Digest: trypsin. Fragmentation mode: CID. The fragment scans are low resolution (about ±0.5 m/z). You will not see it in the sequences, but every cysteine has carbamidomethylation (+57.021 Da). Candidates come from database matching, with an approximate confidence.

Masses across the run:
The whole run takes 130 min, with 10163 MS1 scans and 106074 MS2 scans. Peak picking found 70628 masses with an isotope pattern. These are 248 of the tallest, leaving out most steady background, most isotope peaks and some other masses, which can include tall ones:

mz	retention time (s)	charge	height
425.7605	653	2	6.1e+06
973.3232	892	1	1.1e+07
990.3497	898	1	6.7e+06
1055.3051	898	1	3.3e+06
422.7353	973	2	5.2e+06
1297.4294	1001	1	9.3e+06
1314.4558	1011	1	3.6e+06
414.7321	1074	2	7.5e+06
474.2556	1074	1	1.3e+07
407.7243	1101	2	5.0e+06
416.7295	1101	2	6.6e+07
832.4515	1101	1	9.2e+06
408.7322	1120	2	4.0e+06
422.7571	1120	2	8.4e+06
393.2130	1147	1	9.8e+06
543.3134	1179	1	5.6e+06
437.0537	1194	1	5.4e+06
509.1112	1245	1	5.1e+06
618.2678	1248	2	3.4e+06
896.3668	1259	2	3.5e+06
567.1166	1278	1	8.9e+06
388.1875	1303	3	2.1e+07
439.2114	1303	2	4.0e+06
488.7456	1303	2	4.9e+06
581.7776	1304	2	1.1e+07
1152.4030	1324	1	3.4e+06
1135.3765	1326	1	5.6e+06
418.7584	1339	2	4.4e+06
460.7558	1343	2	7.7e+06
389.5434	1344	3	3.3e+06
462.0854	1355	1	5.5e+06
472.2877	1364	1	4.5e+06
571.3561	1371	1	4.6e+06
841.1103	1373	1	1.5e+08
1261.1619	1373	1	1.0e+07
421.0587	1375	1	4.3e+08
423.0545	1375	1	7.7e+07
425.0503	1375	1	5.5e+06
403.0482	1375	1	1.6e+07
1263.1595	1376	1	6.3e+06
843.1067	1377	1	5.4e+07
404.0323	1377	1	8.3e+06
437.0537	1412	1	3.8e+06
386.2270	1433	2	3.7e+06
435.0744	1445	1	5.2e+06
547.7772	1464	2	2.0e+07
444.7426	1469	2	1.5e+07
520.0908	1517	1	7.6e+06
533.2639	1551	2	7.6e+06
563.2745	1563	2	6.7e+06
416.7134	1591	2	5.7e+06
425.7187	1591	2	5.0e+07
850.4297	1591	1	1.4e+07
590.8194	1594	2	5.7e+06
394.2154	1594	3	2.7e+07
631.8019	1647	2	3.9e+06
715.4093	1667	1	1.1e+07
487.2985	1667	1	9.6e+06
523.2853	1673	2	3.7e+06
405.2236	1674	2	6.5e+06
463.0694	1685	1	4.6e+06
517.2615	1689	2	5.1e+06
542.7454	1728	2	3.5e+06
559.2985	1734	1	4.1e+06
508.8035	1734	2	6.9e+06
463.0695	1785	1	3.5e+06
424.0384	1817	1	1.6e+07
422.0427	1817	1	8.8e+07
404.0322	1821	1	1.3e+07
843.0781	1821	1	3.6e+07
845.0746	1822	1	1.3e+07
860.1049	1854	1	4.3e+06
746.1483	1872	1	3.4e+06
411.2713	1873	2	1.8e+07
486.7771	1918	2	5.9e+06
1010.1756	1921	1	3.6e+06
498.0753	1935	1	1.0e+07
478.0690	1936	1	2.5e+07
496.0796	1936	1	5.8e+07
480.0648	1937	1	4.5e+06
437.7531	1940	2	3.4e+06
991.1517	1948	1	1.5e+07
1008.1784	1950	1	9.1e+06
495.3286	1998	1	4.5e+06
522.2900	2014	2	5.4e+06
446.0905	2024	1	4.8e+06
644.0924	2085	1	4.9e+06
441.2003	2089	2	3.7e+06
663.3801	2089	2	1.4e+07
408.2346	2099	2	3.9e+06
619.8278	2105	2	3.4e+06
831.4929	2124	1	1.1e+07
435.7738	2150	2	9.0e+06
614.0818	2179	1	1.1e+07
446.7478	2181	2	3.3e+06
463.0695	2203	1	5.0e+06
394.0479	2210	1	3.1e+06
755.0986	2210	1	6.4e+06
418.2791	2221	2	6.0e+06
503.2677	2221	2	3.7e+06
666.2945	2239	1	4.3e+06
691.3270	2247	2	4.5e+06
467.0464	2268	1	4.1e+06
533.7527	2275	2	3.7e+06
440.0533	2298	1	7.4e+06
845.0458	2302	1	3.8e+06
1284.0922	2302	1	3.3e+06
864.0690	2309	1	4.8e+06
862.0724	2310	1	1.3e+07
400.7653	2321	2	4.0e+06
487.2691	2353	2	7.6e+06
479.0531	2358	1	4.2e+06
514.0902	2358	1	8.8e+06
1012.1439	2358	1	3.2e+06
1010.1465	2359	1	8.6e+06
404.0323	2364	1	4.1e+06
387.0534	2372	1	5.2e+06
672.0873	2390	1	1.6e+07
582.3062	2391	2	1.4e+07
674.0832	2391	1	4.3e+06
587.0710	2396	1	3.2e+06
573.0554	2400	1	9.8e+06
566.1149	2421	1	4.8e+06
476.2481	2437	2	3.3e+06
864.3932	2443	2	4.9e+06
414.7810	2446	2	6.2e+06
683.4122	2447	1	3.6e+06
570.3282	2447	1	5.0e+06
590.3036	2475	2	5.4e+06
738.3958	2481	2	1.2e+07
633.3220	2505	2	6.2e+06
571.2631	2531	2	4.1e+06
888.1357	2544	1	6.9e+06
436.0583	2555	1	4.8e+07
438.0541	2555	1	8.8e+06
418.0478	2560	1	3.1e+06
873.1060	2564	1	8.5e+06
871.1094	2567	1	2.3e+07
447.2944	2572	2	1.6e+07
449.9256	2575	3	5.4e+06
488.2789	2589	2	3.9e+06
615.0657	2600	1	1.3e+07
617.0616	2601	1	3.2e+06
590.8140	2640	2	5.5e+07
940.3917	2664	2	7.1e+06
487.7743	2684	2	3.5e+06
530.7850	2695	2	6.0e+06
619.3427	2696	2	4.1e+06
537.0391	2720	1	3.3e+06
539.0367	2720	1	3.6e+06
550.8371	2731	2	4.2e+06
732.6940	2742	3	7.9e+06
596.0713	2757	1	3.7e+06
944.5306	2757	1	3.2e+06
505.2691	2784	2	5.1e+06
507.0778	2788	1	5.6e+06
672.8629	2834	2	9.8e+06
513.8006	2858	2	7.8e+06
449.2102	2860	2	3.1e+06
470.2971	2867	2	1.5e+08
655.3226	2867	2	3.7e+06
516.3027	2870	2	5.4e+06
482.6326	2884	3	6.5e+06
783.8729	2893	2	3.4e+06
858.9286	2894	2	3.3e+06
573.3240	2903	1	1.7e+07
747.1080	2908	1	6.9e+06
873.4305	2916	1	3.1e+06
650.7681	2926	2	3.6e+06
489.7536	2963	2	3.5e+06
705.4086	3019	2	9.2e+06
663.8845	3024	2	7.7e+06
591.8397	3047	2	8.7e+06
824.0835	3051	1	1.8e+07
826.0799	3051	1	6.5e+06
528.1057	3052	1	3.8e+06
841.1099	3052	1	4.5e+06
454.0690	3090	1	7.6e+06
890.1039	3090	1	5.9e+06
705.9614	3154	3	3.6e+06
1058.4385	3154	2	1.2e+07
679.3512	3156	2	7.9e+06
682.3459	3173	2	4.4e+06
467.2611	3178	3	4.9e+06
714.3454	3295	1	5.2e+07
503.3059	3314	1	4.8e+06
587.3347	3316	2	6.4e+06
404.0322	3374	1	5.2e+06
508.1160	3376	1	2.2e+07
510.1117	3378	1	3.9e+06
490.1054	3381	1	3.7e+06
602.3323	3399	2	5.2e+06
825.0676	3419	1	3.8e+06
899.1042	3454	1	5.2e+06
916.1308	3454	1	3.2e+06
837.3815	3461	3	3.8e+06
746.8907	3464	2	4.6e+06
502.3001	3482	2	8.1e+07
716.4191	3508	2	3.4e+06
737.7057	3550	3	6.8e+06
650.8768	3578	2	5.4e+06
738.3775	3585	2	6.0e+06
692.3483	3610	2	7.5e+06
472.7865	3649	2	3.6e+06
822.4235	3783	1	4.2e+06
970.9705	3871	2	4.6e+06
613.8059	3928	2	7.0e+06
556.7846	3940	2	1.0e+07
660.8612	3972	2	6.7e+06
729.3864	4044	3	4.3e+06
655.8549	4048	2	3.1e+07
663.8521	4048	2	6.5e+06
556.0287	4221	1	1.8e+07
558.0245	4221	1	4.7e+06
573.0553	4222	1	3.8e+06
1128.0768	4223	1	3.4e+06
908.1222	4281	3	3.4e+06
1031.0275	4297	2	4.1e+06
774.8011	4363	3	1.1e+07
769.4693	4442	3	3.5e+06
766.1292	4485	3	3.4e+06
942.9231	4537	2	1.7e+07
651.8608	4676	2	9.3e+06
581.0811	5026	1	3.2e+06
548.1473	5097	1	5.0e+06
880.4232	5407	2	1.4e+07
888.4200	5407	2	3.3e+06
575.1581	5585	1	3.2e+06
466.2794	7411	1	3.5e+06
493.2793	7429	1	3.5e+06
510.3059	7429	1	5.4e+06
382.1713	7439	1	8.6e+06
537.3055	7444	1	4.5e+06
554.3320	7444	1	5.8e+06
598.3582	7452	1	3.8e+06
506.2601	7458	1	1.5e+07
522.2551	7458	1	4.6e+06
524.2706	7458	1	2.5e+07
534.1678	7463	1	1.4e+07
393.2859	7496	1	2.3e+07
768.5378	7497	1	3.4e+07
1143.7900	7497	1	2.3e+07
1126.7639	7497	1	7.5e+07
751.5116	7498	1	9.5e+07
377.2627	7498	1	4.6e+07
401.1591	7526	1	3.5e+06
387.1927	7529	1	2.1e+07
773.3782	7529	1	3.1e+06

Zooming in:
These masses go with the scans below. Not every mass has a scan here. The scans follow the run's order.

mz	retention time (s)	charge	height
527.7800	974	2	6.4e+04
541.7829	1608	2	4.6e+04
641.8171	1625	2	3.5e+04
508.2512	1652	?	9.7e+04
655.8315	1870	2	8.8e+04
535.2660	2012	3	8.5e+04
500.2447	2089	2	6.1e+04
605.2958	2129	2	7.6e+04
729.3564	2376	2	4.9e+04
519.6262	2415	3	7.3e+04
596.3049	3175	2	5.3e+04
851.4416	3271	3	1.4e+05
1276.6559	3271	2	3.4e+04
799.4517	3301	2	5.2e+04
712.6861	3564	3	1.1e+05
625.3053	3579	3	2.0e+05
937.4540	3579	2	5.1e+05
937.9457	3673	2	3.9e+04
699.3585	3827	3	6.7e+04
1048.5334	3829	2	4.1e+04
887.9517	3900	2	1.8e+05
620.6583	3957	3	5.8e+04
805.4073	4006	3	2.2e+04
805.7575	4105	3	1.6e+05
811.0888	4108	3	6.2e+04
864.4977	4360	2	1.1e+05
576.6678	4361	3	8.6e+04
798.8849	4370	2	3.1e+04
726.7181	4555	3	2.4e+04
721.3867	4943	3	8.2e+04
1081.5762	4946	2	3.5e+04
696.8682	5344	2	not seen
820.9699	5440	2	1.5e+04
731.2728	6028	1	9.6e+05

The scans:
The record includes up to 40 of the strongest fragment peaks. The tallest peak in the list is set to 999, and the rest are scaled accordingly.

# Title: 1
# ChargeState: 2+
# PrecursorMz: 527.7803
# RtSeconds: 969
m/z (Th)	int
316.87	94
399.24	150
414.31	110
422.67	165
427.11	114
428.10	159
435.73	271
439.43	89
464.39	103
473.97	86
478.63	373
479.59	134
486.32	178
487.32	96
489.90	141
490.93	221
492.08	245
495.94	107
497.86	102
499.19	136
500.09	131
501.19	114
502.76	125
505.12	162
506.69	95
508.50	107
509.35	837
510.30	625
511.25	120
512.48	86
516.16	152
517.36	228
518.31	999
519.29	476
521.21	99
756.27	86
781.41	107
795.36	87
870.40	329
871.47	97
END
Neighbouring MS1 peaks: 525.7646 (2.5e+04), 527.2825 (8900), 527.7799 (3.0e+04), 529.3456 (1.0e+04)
Ions assigned: p-H2O(2+) (518.31), y7 (870.40), y7(2+) (435.73), b4 (428.10), y7 13C (871.47), b7 (795.36), y6 (756.27)
Peptide: AINETHELK
Match probability: 0.60
Next best: anything else (confidence 0.40)

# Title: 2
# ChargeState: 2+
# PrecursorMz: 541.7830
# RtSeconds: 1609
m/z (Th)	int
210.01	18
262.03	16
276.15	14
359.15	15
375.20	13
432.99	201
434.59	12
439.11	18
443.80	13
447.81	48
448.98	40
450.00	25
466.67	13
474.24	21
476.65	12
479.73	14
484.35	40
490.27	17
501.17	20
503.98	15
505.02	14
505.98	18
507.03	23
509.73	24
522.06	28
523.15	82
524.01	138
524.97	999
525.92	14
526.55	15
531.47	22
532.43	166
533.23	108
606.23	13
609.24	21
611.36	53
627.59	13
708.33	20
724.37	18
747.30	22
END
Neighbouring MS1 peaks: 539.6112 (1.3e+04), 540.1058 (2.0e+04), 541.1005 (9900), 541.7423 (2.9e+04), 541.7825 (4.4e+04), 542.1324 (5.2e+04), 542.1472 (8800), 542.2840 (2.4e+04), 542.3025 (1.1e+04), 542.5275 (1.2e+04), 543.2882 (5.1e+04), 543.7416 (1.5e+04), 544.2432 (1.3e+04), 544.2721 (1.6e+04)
Ions assigned: p-H2O(2+) (532.43), y5 (611.36), y8(2+) (484.35), y4 (474.24), b5 (609.24), b6 (708.33)
Peptide: DNELHVVTR
Match probability: 0.99

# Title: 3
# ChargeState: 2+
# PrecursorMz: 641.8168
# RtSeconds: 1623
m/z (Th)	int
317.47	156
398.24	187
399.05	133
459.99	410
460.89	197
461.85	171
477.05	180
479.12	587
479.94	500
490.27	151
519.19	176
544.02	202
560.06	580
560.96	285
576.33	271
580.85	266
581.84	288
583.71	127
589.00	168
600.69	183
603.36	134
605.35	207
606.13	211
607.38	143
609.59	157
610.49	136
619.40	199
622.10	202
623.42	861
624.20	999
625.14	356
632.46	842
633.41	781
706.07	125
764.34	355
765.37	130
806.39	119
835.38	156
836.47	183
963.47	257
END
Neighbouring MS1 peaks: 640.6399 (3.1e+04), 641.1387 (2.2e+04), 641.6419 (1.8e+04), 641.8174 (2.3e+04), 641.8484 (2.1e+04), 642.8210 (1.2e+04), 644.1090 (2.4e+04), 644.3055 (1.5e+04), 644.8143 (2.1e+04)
Ions assigned: p-H2O(2+) (632.46), y8 (764.34), y6 (576.33), y10 (963.47), b6 (606.13), y5 (477.05), b5 (519.19), y9 (835.38), y8 13C (765.37), b8 (806.39)
Peptide: GYVQASTVDSGAK
Match probability: 0.99

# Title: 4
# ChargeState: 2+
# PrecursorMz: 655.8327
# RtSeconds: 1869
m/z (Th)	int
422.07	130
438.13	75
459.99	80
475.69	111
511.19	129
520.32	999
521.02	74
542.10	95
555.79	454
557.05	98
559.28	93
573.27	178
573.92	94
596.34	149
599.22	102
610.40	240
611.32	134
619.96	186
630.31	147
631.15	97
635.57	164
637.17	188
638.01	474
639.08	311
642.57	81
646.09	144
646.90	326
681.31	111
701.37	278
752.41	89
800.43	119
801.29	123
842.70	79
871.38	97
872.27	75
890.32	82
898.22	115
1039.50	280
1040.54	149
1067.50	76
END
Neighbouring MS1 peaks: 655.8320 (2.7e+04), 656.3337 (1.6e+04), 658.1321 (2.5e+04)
Ions assigned: y11(2+) (520.32), y12(2+) (555.79), p-H2O(2+) (646.90), y11 (1039.50), y7 (701.37), b7 (610.40), y11 13C (1040.54), y6 (630.31), b6 (511.19), y8 (800.43), b8 (681.31), y9 (871.38), y5 (559.28), b9 (752.41), b12 (1067.50)
Peptide: AEAPAAVAAADEPK
Match probability: 0.99

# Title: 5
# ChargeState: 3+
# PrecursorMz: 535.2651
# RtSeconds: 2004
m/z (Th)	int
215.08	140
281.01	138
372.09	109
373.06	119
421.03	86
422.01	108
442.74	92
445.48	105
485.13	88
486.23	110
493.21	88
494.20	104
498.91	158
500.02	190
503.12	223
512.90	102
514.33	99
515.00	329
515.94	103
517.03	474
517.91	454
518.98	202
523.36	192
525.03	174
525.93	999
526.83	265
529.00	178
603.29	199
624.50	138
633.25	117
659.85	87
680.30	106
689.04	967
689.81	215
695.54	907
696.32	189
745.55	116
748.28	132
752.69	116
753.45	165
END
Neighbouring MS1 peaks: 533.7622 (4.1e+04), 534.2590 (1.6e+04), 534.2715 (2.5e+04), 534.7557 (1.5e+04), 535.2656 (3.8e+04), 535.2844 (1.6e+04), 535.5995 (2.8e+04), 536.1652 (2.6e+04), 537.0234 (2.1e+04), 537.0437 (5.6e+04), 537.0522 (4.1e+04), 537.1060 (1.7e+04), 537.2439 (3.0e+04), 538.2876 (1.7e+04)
Ions assigned: y12(2+) (695.54), y10(2+) (603.29), b2 (215.08), y6 (748.28), y5 (633.25), b9(2+) (486.23), b7(2+) (372.09), y11(2+) (659.85)
Peptide: VDAIKDTLDNDEQK
Match probability: 0.98

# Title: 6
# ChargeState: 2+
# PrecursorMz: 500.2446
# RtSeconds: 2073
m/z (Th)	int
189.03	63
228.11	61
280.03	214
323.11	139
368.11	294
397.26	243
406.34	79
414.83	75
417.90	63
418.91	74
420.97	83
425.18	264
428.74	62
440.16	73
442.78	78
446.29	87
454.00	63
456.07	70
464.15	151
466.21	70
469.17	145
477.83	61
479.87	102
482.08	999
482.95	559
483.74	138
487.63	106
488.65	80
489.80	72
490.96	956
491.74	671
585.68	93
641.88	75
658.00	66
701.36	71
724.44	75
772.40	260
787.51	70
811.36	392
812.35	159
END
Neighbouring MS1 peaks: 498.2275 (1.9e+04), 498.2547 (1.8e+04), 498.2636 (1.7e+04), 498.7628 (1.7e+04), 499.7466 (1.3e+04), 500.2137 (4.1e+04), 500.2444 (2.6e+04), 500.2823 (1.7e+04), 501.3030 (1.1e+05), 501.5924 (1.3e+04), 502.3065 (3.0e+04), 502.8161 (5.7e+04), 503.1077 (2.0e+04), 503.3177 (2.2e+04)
Ions assigned: p-H2O(2+) (490.96), y7 (811.36), y7-H2O(2+) (397.26), y7 13C (812.35), b5 (464.15), b5-H2O (446.29), y7(2+) (406.34), b2 (189.03)
Peptide: TSSGMFLEK
Match probability: 0.90

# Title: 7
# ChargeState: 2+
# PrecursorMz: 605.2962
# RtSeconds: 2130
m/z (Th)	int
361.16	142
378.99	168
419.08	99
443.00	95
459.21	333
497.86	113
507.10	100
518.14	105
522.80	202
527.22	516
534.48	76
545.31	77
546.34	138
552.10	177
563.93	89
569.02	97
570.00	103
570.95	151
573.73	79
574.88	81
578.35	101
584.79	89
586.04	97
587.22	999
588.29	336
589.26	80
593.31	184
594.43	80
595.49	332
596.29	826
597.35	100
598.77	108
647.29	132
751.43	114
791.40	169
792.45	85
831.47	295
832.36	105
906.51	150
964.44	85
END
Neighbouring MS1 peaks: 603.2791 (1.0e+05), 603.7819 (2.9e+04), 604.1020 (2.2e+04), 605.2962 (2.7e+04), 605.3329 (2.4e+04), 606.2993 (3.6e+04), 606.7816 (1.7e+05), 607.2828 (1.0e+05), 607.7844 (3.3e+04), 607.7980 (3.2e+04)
Ions assigned: p-H2O(2+) (596.29), y11(2+) (527.22), y5 (459.21), y9 (791.40), y10 (906.51), y6 (546.34), y7 (647.29), b8 (751.43), b4 (419.08), b11 (964.44), y9 13C (792.45), b6-H2O (545.31)
Peptide: GVFDGSTSGGVAR
Match probability: 0.99

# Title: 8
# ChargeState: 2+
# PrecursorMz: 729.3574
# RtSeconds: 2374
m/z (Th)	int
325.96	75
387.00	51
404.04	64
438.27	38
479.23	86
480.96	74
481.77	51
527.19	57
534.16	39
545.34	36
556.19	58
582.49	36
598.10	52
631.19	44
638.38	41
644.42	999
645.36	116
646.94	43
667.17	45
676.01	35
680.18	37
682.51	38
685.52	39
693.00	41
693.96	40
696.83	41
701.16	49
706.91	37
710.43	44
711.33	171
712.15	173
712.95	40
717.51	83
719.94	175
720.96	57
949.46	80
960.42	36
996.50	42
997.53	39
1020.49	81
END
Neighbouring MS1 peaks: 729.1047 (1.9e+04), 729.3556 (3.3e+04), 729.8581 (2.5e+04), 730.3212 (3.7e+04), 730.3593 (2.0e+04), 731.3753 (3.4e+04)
Ions assigned: y11(2+) (644.42), y8 (1020.49), y7 (949.46), b7 (638.38), b5 (438.27), y4 (545.34)
Peptide: AVPAVAEDCEQLR
Match probability: 0.99

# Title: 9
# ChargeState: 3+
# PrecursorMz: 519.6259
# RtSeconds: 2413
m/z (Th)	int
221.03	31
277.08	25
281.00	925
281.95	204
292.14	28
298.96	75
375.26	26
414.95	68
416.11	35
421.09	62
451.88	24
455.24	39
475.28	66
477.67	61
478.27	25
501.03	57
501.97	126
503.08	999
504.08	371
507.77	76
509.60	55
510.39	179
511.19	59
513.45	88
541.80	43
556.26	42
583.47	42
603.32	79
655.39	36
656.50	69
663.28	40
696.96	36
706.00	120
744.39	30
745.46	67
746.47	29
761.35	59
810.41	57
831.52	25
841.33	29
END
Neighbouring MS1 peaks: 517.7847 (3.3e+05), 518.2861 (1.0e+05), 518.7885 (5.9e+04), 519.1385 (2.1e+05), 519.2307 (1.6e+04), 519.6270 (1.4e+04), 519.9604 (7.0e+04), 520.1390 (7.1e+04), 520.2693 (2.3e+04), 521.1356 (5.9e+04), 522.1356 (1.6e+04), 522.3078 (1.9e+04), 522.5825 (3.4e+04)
Ions assigned: b13(2+) or y13-H2O(2+) (706.00), y5 (603.32), b12(2+) (656.50), y4 (475.28), b10(2+) (541.80), b5 (556.26), b6 (655.39), b8 (841.33), y7 (831.52), y8(2+) (451.88)
Peptide: KNEAIVADLQTQVK
Match probability: 0.99

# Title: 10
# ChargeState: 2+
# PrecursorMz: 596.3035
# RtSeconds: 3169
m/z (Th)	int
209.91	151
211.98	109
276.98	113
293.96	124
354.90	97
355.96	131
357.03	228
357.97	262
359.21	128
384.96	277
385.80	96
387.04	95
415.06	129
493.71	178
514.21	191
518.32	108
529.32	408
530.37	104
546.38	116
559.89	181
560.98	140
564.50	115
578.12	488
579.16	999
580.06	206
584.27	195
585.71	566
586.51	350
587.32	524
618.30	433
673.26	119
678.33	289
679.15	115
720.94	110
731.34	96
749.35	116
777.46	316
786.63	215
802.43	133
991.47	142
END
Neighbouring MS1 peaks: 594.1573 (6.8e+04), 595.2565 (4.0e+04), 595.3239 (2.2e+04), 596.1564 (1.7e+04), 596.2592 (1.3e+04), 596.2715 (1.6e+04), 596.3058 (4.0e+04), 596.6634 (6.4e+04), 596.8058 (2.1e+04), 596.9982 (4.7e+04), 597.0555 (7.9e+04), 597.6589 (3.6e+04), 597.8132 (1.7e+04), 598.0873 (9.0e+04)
Ions assigned: p-H2O(2+) (587.32), y7 (777.46), y6 (678.33), b5 (514.21), y9 (991.47), b4 (415.06), y3 (359.21), y6 13C (679.15)
Peptide: AEDVVSTMLAR
Match probability: 0.95

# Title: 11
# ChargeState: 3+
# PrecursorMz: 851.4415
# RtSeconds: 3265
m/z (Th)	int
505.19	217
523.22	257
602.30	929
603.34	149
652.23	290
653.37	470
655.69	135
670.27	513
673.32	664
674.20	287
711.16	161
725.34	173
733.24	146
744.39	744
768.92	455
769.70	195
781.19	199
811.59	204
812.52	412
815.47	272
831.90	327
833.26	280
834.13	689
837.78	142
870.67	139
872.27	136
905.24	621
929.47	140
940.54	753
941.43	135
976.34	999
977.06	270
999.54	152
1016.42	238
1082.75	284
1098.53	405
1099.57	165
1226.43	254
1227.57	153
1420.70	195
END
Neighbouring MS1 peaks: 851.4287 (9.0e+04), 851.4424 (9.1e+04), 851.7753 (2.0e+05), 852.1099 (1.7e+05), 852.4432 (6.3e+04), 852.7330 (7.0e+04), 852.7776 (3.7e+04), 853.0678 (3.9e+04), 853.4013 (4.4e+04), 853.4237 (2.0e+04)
Ions assigned: b25(2+) (976.34), y6 (602.30), b24(2+) (940.54), y8 or b9 (744.39), y7 (673.32), y22(2+) or b23(2+) (905.24), b16-H2O(2+) (653.37), b19(2+) (768.92), b20(2+) (812.52), b13 (1098.53), b21-H2O(2+) (831.90), y7 13C (674.20), y27(2+) (1082.75), y9 or b10 (815.47), y12 (1016.42), y5 (505.19), b13 13C (1099.57), b12 (999.54), y6 13C (603.34), b18(2+) (733.24), y11 (929.47)
Peptide: FAAVPSGGGAIAVGAPAAASGGAAAPAAESK
Match probability: 0.90

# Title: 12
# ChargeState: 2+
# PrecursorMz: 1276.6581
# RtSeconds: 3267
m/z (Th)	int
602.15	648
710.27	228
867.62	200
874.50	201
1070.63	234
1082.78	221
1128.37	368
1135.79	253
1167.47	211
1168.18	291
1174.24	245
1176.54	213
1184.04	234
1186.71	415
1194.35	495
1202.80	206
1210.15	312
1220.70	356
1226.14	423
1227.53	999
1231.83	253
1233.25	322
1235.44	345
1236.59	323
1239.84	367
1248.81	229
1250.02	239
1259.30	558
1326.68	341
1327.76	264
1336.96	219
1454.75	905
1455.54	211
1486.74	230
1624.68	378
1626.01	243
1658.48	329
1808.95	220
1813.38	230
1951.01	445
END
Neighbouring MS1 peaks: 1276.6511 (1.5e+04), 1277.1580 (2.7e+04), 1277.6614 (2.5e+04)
Ions assigned: y18 (1454.75), y6 (602.15), b25 (1951.01), y20 (1624.68), y16 (1326.68), y16 13C (1327.76), a13 (1070.63), y27(2+) (1082.78), y22 or b23 (1808.95), y29(2+) (1167.47)
Peptide: FAAVPSGGGAIAVGAPAAASGGAAAPAAESK
Match probability: 0.90

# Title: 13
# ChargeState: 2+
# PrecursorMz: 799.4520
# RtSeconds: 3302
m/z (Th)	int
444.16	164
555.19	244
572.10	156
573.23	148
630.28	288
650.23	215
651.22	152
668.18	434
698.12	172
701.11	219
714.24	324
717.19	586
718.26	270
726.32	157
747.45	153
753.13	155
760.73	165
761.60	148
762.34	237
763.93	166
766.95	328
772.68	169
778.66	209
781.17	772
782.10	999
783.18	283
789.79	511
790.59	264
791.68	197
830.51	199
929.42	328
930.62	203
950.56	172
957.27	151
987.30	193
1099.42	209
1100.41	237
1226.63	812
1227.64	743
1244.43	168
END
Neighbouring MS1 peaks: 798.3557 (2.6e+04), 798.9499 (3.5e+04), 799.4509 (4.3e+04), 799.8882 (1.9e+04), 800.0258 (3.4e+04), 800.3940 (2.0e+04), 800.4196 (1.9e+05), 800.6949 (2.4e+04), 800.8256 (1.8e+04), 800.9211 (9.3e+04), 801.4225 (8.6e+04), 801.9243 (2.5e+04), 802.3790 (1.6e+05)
Ions assigned: y12 (1226.63), y12 13C (1227.64), y7 (717.19), p-H2O(2+) (789.79), b7 (668.18), y9 (929.42), y14(2+) (714.24), y6 (630.28), y7 13C (718.26), b7-H2O (650.23), y8 (830.51)
Peptide: LGTVPTVVLSSPEAAR at M+1
Match probability: 0.85
Next best: anything else (confidence 0.15)

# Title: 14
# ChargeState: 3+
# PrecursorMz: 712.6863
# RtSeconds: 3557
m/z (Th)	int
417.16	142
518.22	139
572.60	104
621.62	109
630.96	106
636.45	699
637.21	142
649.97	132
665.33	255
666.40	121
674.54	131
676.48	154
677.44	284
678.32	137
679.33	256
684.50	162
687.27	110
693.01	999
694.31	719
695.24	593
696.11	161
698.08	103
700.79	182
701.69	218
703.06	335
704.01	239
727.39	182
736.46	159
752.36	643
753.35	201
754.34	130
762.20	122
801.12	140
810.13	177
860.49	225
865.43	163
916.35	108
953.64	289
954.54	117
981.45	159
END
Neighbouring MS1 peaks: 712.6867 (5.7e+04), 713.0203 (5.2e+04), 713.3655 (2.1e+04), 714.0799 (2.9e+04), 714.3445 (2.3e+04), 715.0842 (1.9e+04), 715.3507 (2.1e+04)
Ions assigned: b13(2+) (693.01), b12(2+) (636.45), y6 (752.36), y17(2+) (953.64), y5 (665.33), b16(2+) or y15(2+) (860.49), y6 13C (753.35), b14-H2O(2+) (727.39), b15(2+) (810.13), y7 (865.43), b18(2+) (981.45), b14(2+) (736.46), b4 or y3 (417.16), y4 (518.22), y5 13C (666.40)
Peptide: TEADSKDPAIDQLSFTELR
Match probability: 0.99

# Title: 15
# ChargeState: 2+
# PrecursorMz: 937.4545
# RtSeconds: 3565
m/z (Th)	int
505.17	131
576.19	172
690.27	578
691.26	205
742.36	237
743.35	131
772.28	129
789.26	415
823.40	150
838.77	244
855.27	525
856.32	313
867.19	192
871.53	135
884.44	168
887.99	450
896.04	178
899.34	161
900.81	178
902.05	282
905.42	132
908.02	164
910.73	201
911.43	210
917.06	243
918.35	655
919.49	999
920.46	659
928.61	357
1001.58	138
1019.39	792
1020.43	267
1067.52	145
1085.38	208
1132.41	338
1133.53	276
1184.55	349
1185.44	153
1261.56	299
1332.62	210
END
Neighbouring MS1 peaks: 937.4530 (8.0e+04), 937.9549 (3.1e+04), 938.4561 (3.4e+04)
Ions assigned: y9 (1019.39), y8 (918.35), y6 (690.27), b8 (855.27), y7 (789.26), p-H2O(2+) (928.61), b11 (1184.55), y10 (1132.41), b8 13C (856.32), y11 (1261.56), y10 13C (1133.53), y9 13C (1020.43), b7 (742.36), y12 (1332.62), b10 (1085.38), y6 13C (691.26), y5 (576.19), b11 13C (1185.44), b10-H2O (1067.52), y4 (505.17), b7 13C (743.35), y7-NH3 (772.28)
Peptide: LGELEAELTEVNANDEK
Match probability: 0.99

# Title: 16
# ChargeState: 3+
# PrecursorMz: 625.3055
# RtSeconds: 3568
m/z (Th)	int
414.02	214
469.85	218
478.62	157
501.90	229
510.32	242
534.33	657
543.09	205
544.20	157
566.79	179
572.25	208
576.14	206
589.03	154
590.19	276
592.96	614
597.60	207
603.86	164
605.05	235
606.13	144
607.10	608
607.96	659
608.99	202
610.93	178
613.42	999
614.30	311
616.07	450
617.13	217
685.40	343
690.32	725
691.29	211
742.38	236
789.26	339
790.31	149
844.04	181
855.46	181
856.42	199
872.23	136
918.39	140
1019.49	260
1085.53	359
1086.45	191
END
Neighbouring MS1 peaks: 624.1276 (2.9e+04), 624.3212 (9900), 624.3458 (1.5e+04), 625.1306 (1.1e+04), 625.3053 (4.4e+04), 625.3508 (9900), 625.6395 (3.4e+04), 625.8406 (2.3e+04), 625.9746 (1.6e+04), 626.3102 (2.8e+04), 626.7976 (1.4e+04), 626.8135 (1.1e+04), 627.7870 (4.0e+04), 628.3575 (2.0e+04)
The same neutral mass as scan 15, at another charge and at about the same time. Recurring here: scan 15's b7, b8, b10, y5, y6, y7, y8 and y9.
Ions assigned: b6 (613.42), y6 (690.32), b10-H2O(2+) (534.33), b11(2+) (592.96), b10 (1085.53), b13(2+) (685.40), y7 (789.26), b6 13C (614.30), y9 (1019.49), y9(2+) (510.32), b7 (742.38), b9-H2O(2+) (469.85), y6 13C (691.29), y5 (576.14), b10 13C (1086.45), b8 (855.46), y10(2+) (566.79), b9(2+) (478.62), y7 13C (790.31), y8 (918.39)
Peptide: LGELEAELTEVNANDEK
Match probability: 0.90

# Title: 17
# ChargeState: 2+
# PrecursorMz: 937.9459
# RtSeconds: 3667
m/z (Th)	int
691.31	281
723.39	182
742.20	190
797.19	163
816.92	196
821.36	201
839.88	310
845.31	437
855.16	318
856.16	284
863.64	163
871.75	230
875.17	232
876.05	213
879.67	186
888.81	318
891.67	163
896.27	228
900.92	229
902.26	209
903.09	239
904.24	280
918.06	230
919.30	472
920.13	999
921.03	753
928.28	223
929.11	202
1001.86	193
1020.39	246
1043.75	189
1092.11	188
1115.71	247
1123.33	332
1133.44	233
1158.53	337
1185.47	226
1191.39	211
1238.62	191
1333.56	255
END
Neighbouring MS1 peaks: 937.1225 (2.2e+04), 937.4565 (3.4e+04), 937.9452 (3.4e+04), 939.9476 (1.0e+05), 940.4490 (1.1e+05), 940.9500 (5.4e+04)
Ions assigned: y8 (919.30), y6 (691.31), y12 (1333.56), y9 (1020.39), y10 (1133.44), b7 (742.20)
Peptide: LGELEAELTEVNAN(deam)DEK
Match probability: 0.35
Next best: LGELEAELTEVN(deam)ANDEK (confidence 0.30); anything else (confidence 0.35)

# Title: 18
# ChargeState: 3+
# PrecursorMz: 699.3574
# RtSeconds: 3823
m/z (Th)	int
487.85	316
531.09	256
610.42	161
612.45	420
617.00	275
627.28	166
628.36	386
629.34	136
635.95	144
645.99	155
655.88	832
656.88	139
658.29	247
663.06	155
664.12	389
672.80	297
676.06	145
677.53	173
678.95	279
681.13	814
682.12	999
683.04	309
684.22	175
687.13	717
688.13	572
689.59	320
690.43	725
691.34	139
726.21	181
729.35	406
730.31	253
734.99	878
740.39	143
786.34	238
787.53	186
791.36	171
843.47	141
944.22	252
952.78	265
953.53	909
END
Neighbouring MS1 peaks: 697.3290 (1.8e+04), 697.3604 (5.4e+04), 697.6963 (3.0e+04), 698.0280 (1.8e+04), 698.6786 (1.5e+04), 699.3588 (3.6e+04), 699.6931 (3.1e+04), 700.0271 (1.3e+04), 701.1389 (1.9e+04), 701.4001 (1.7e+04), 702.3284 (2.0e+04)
Ions assigned: y15(2+) (734.99), y13(2+) (655.88), y12(2+) (612.45), y7 (729.35), b6 (628.36), y5 (531.09), b8 (786.34), y16(2+) (791.36), b13(2+) (627.28), y8 (843.47), b6 13C (629.34)
Peptide: SIENAIASSPLGINPTPDGSR
Match probability: 0.90

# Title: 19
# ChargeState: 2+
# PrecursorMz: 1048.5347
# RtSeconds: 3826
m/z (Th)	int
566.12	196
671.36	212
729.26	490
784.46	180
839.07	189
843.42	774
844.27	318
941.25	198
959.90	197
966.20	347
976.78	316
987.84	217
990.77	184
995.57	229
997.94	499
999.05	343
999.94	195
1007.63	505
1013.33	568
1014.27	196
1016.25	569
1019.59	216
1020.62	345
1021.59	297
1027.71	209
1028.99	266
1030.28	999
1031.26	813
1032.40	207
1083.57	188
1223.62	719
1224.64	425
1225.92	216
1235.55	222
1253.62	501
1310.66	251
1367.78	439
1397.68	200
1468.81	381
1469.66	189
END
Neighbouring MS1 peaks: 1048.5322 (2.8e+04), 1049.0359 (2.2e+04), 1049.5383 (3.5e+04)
Ions assigned: y8 (843.42), y12 (1223.62), y10 (1013.33), b13 (1253.62), y7 (729.26), b14 (1367.78), y12 13C (1224.64), y15 (1468.81), y8 13C (844.27), y13 (1310.66), y10-H2O (995.57), b13-H2O (1235.55), a7 (671.36), y14 (1397.68), y10 13C (1014.27), y15 13C (1469.66), b11 (1083.57)
Peptide: SIENAIASSPLGINPTPDGSR
Match probability: 0.90

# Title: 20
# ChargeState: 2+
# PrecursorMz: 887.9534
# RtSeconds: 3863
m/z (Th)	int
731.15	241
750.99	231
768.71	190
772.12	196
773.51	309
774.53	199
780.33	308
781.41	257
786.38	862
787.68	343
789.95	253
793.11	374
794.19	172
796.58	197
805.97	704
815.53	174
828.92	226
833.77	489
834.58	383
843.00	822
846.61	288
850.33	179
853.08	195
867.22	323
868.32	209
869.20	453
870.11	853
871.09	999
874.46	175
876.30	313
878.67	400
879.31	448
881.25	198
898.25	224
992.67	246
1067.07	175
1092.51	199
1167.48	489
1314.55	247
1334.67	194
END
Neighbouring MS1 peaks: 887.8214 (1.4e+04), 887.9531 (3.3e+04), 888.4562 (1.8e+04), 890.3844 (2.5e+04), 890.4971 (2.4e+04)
Ions assigned: y12 (1167.48), p-H2O(2+) (879.31), y8 (780.33), y13 (1314.55), y11-H2O (1092.51), y9 (881.25)
Peptide: VTIFFGTQTGTAEGFAK
Match probability: 0.90

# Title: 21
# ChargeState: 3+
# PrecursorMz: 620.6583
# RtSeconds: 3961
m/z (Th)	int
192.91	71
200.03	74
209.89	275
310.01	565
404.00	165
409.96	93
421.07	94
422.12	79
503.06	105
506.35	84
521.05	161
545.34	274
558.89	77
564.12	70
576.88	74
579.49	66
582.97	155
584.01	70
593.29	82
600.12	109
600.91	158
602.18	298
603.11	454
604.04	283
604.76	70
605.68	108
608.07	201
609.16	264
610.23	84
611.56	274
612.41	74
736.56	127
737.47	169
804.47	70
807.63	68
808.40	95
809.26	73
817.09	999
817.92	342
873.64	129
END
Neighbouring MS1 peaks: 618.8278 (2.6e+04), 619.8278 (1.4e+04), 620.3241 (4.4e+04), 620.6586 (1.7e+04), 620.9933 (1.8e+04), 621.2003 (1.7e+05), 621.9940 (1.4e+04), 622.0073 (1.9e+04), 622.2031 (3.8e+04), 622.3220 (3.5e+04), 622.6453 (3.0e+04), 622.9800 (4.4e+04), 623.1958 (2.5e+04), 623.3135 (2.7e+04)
Ions assigned: y13(2+) (817.09), y3(2+) (209.89), y14(3+) (582.97), y14(2+) (873.64), y9(2+) (558.89)
Peptide: LLCQEVLEELDVDKR at M+1
Match probability: 0.55
Next best: anything else (confidence 0.45)

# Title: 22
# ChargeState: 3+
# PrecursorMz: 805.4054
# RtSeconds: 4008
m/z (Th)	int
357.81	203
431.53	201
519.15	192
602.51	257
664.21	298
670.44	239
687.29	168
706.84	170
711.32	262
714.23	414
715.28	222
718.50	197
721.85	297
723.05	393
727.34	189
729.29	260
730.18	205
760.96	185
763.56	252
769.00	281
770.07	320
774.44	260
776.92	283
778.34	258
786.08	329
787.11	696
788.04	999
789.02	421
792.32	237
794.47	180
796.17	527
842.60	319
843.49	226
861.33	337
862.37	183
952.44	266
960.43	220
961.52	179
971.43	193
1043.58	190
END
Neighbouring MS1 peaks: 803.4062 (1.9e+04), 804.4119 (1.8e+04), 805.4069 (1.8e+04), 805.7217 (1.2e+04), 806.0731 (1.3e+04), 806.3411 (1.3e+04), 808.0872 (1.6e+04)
Ions assigned: y6 (714.23), y7 (861.33), y14(2+) (786.08), b9 or y15(2+) (842.60), y13(2+) (721.85), b16(2+) (776.92), b8-H2O (711.32), b8 (729.29), y6 13C (715.28), y8 (960.43), y6(2+) (357.81), b15-H2O(2+) (718.50), b10 (971.43), b15(2+) (727.34), y7 13C (862.37)
Peptide: GVEVTDGAIEAPNSIVFPQAENR at M+1
Match probability: 0.90

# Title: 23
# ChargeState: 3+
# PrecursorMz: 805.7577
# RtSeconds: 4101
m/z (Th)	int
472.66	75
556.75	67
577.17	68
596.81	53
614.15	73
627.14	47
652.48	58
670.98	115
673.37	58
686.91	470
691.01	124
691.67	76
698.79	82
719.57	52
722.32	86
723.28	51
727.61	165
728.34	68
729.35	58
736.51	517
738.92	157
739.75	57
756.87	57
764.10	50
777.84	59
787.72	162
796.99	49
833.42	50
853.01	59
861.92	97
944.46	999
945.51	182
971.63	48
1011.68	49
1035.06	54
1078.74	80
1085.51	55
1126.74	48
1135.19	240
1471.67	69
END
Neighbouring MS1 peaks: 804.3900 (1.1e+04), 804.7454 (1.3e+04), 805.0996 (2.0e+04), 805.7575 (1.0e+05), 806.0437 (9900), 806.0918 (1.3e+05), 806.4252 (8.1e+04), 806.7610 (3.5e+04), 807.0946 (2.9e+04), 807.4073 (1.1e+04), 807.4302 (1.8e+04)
Ions assigned: y9 (944.46), b14(2+) (736.51), y13(2+) or b13(2+) (686.91), y9 13C (945.51), b14-H2O(2+) or y21-NH3(3+) (727.61), b21(2+) (1078.74), y9(2+) (472.66), b14 (1471.67), b11-H2O(2+) (556.75), y22(3+) (756.87), b19(2+) (971.63)
Peptide: FALSHSVLMGSLEVPSQSADVIK
Match probability: 0.90

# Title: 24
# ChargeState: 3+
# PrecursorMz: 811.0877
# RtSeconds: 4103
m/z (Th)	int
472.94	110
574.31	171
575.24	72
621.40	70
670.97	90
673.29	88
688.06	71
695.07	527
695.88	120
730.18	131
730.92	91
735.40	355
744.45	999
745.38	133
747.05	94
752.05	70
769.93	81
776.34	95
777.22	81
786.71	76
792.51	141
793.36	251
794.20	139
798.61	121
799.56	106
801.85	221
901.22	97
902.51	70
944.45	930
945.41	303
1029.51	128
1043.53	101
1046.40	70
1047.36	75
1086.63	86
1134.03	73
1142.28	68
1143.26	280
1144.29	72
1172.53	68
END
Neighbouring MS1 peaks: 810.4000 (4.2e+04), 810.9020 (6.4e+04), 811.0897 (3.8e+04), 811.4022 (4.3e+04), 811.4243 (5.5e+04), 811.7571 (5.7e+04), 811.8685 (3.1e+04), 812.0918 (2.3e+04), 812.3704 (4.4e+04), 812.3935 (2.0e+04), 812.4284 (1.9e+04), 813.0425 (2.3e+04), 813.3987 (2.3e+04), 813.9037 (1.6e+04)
Against scan 23, this peptide measures about 15.99 Da heavier. Shared peaks include that scan's y9 and y9(2+). Moved by the same mass, divided by the ion's charge: scan 23's b14(2+) to 744.45, b21(2+) to 1086.63.
Ions assigned: b14(2+) (744.45), y9 (944.45), b13(2+) (695.07), b14-H2O(2+) (735.40), y9 13C (945.41), b22(2+) (1143.26), b15(2+) (793.36), y9(2+) (472.94), y10 (1043.53), b21(2+) (1086.63), b12-H2O(2+) (621.40), y11 (1172.53)
Peptide: FALSHSVLM(ox)GSLEVPSQSADVIK
Match probability: 0.90

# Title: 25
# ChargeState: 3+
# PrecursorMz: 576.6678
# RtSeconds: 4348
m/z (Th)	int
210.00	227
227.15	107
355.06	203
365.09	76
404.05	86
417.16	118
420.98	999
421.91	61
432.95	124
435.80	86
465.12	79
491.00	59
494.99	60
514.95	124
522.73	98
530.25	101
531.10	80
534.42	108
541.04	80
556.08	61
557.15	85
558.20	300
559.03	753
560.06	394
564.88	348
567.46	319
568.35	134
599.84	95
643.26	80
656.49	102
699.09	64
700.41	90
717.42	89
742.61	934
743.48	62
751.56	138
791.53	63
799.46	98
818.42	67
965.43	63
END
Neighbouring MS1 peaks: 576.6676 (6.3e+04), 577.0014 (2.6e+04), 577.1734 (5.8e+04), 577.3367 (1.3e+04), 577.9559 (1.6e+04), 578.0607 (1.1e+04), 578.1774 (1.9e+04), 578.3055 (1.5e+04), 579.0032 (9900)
Ions assigned: y15-H2O(2+) (742.61), y15(2+) (751.56), b11(2+) (514.95), y3 (417.16), b12-H2O(2+) (534.42), b2 (227.15), b14(2+) (656.49), y4 (530.25), b8 (799.46), b13(2+) (599.84), y6 (700.41), b9(2+) (435.80), y11(2+) (557.15), y9(2+) (465.12), y14-H2O(2+) (699.09)
Peptide: LISEATAIAGTGLIELR
Match probability: 0.90

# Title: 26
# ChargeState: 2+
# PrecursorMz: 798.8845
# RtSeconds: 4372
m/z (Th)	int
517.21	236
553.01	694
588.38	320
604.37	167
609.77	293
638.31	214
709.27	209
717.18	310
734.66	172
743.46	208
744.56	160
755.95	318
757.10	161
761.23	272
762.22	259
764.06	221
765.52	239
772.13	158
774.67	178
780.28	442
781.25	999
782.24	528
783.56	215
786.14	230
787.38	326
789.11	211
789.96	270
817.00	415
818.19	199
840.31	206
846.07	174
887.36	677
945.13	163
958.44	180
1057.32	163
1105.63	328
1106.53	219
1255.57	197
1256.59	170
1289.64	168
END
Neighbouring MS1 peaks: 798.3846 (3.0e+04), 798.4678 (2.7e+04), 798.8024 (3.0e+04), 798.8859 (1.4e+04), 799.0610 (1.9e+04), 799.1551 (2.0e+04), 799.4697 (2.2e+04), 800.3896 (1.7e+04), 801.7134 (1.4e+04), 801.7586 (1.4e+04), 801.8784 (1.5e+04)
Ions assigned: b8 (887.36), y5 (638.31), y6 (709.27), y7 (840.31), b9 (958.44)
Peptide: EAVIDDLMAFQESK at M+1
Match probability: 0.15
Next best: EAVVDELMAFQESK at M+1 (confidence 0.10); EAIVDDLMAFQESK at M+1 (confidence 0.05); anything else (confidence 0.70)

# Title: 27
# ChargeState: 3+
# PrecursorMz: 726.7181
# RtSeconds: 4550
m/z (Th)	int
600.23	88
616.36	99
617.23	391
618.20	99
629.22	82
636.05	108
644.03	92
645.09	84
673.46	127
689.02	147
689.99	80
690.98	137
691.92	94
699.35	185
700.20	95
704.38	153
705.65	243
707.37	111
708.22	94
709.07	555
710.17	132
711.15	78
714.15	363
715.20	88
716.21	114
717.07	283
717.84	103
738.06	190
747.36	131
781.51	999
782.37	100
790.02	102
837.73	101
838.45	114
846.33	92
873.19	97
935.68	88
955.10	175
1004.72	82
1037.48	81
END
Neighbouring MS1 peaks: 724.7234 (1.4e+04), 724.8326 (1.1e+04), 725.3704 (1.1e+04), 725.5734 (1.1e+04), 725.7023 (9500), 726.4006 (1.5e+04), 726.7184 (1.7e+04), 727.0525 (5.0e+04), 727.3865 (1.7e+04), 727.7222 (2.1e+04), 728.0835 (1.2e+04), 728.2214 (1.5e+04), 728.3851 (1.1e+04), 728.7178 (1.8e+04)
Ions assigned: y13(2+) (781.51), b6 (617.23), y12(2+) (738.06), y16(2+) (955.10), b7 (704.38), y6 (747.36), b14(2+) (790.02), b6 13C (618.20), y7 (846.33), y5 (600.23), y17(2+) (1004.72)
Peptide: AVVYALSPFQQQVM(ox)PGLWK
Match probability: 0.98

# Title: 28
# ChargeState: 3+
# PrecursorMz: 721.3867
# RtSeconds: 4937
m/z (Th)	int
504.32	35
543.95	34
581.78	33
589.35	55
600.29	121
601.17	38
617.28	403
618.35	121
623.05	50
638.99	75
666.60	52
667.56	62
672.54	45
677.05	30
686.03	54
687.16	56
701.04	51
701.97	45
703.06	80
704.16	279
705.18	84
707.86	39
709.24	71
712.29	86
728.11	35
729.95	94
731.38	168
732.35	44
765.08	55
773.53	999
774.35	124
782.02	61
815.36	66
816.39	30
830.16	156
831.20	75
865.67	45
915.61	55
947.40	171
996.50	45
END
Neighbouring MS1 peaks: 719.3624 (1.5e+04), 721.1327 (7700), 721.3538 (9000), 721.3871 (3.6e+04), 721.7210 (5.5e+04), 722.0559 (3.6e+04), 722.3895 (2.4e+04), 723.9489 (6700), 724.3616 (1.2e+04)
Relative to scan 27, the neutral mass is about 15.99 Da lighter. Shared peaks include that scan's b6, b7 and y5. Shifted by that mass, divided by the ion's charge: scan 27's y6 to 731.38, y12(2+) to 729.95, y13(2+) to 773.53, y16(2+) to 947.40, y17(2+) to 996.50.
Ions assigned: y13(2+) (773.53), b6 (617.28), b7 (704.16), y16(2+) (947.40), y6 (731.38), y14(2+) or y7 (830.16), y5 (600.29), b6 13C (618.35), y12(2+) (729.95), b7 13C (705.18), y17(2+) (996.50), y6 13C (732.35), y5 13C (601.17), b5 (504.32), y9(2+) (543.95)
Peptide: AVVYALSPFQQQVMPGLWK
Match probability: 0.99

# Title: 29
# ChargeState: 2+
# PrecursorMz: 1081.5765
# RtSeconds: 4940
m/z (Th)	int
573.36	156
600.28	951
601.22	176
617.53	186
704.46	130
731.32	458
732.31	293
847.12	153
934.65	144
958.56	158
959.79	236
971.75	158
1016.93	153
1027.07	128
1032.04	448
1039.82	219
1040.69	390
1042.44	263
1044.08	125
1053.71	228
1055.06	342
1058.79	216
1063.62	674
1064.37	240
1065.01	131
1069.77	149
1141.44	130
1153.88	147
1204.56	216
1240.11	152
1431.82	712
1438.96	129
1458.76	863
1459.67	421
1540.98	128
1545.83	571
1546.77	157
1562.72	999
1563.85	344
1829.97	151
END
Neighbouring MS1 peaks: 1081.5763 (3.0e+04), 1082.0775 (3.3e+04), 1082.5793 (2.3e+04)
Same neutral mass as scan 28, in a different charge state and at about the same time. The peaks in common include scan 28's b6, b7, y5 and y6.
Ions assigned: b14 (1562.72), y5 (600.28), y12 (1458.76), b13 (1431.82), y13 (1545.83), y6 (731.32), y12 13C (1459.67), b14 13C (1563.85), b11 (1204.56), b6 (617.53), y5 13C (601.22), y8 (958.56), y13 13C (1546.77), b17 (1829.97), b7 (704.46)
Peptide: AVVYALSPFQQQVMPGLWK
Match probability: 0.90

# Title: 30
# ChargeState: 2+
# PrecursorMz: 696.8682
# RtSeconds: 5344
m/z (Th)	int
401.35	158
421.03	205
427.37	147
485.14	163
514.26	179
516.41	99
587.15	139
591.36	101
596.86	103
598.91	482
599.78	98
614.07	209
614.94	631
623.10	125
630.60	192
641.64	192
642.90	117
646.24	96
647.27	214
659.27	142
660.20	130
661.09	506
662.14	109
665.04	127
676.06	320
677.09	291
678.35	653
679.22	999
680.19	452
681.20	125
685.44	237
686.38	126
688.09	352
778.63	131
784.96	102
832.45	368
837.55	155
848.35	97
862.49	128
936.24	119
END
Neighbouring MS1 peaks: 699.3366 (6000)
Ions assigned: none made
Peptide: unidentified

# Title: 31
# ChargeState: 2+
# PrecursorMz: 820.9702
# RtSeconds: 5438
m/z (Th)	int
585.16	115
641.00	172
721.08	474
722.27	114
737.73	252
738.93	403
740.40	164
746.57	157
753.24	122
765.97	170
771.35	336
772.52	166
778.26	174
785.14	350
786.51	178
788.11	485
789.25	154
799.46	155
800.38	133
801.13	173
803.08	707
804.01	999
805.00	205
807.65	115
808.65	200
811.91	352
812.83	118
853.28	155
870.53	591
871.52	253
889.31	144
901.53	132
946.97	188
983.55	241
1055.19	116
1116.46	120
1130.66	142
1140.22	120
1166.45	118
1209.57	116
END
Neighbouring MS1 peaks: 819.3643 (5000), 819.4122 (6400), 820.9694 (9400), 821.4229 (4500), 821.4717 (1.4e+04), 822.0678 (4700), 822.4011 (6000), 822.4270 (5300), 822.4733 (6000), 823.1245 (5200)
Ions assigned: y8 (870.53), y12(2+) (721.08), p-H2O(2+) (811.91), b6 (771.35), y8 13C (871.52), y9 (983.55), b6 13C (772.52), y10 (1130.66), b6-H2O (753.24)
Peptide: VTFYM(ox)IPTLLLVSK
Match probability: 0.90

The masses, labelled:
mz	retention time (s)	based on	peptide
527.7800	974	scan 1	AINETHELK (uncertain)
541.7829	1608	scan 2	DNELHVVTR
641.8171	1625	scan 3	GYVQASTVDSGAK
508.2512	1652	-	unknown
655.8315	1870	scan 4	AEAPAAVAAADEPK
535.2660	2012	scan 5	VDAIKDTLDNDEQK
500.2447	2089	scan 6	TSSGMFLEK
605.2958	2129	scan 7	GVFDGSTSGGVAR
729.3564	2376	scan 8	AVPAVAEDCEQLR
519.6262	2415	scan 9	KNEAIVADLQTQVK
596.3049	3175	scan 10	AEDVVSTMLAR
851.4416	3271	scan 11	FAAVPSGGGAIAVGAPAAASGGAAAPAAESK
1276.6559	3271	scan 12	FAAVPSGGGAIAVGAPAAASGGAAAPAAESK
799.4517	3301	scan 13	LGTVPTVVLSSPEAAR at M+1
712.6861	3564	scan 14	TEADSKDPAIDQLSFTELR
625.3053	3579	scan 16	LGELEAELTEVNANDEK
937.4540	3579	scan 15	LGELEAELTEVNANDEK
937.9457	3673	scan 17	LGELEAELTEVNAN(deam)DEK (only a guess)
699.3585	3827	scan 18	SIENAIASSPLGINPTPDGSR
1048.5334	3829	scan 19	SIENAIASSPLGINPTPDGSR
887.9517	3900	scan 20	VTIFFGTQTGTAEGFAK
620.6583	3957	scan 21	LLCQEVLEELDVDKR at M+1 (uncertain)
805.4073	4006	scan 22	GVEVTDGAIEAPNSIVFPQAENR at M+1
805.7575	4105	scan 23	FALSHSVLMGSLEVPSQSADVIK
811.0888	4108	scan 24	FALSHSVLM(ox)GSLEVPSQSADVIK
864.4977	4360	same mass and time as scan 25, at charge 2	LISEATAIAGTGLIELR
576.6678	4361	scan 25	LISEATAIAGTGLIELR
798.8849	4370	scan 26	EAVIDDLMAFQESK at M+1 (only a guess)
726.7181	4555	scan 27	AVVYALSPFQQQVM(ox)PGLWK
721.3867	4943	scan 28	AVVYALSPFQQQVMPGLWK
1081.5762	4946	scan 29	AVVYALSPFQQQVMPGLWK
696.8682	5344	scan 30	unknown
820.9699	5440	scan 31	VTFYM(ox)IPTLLLVSK
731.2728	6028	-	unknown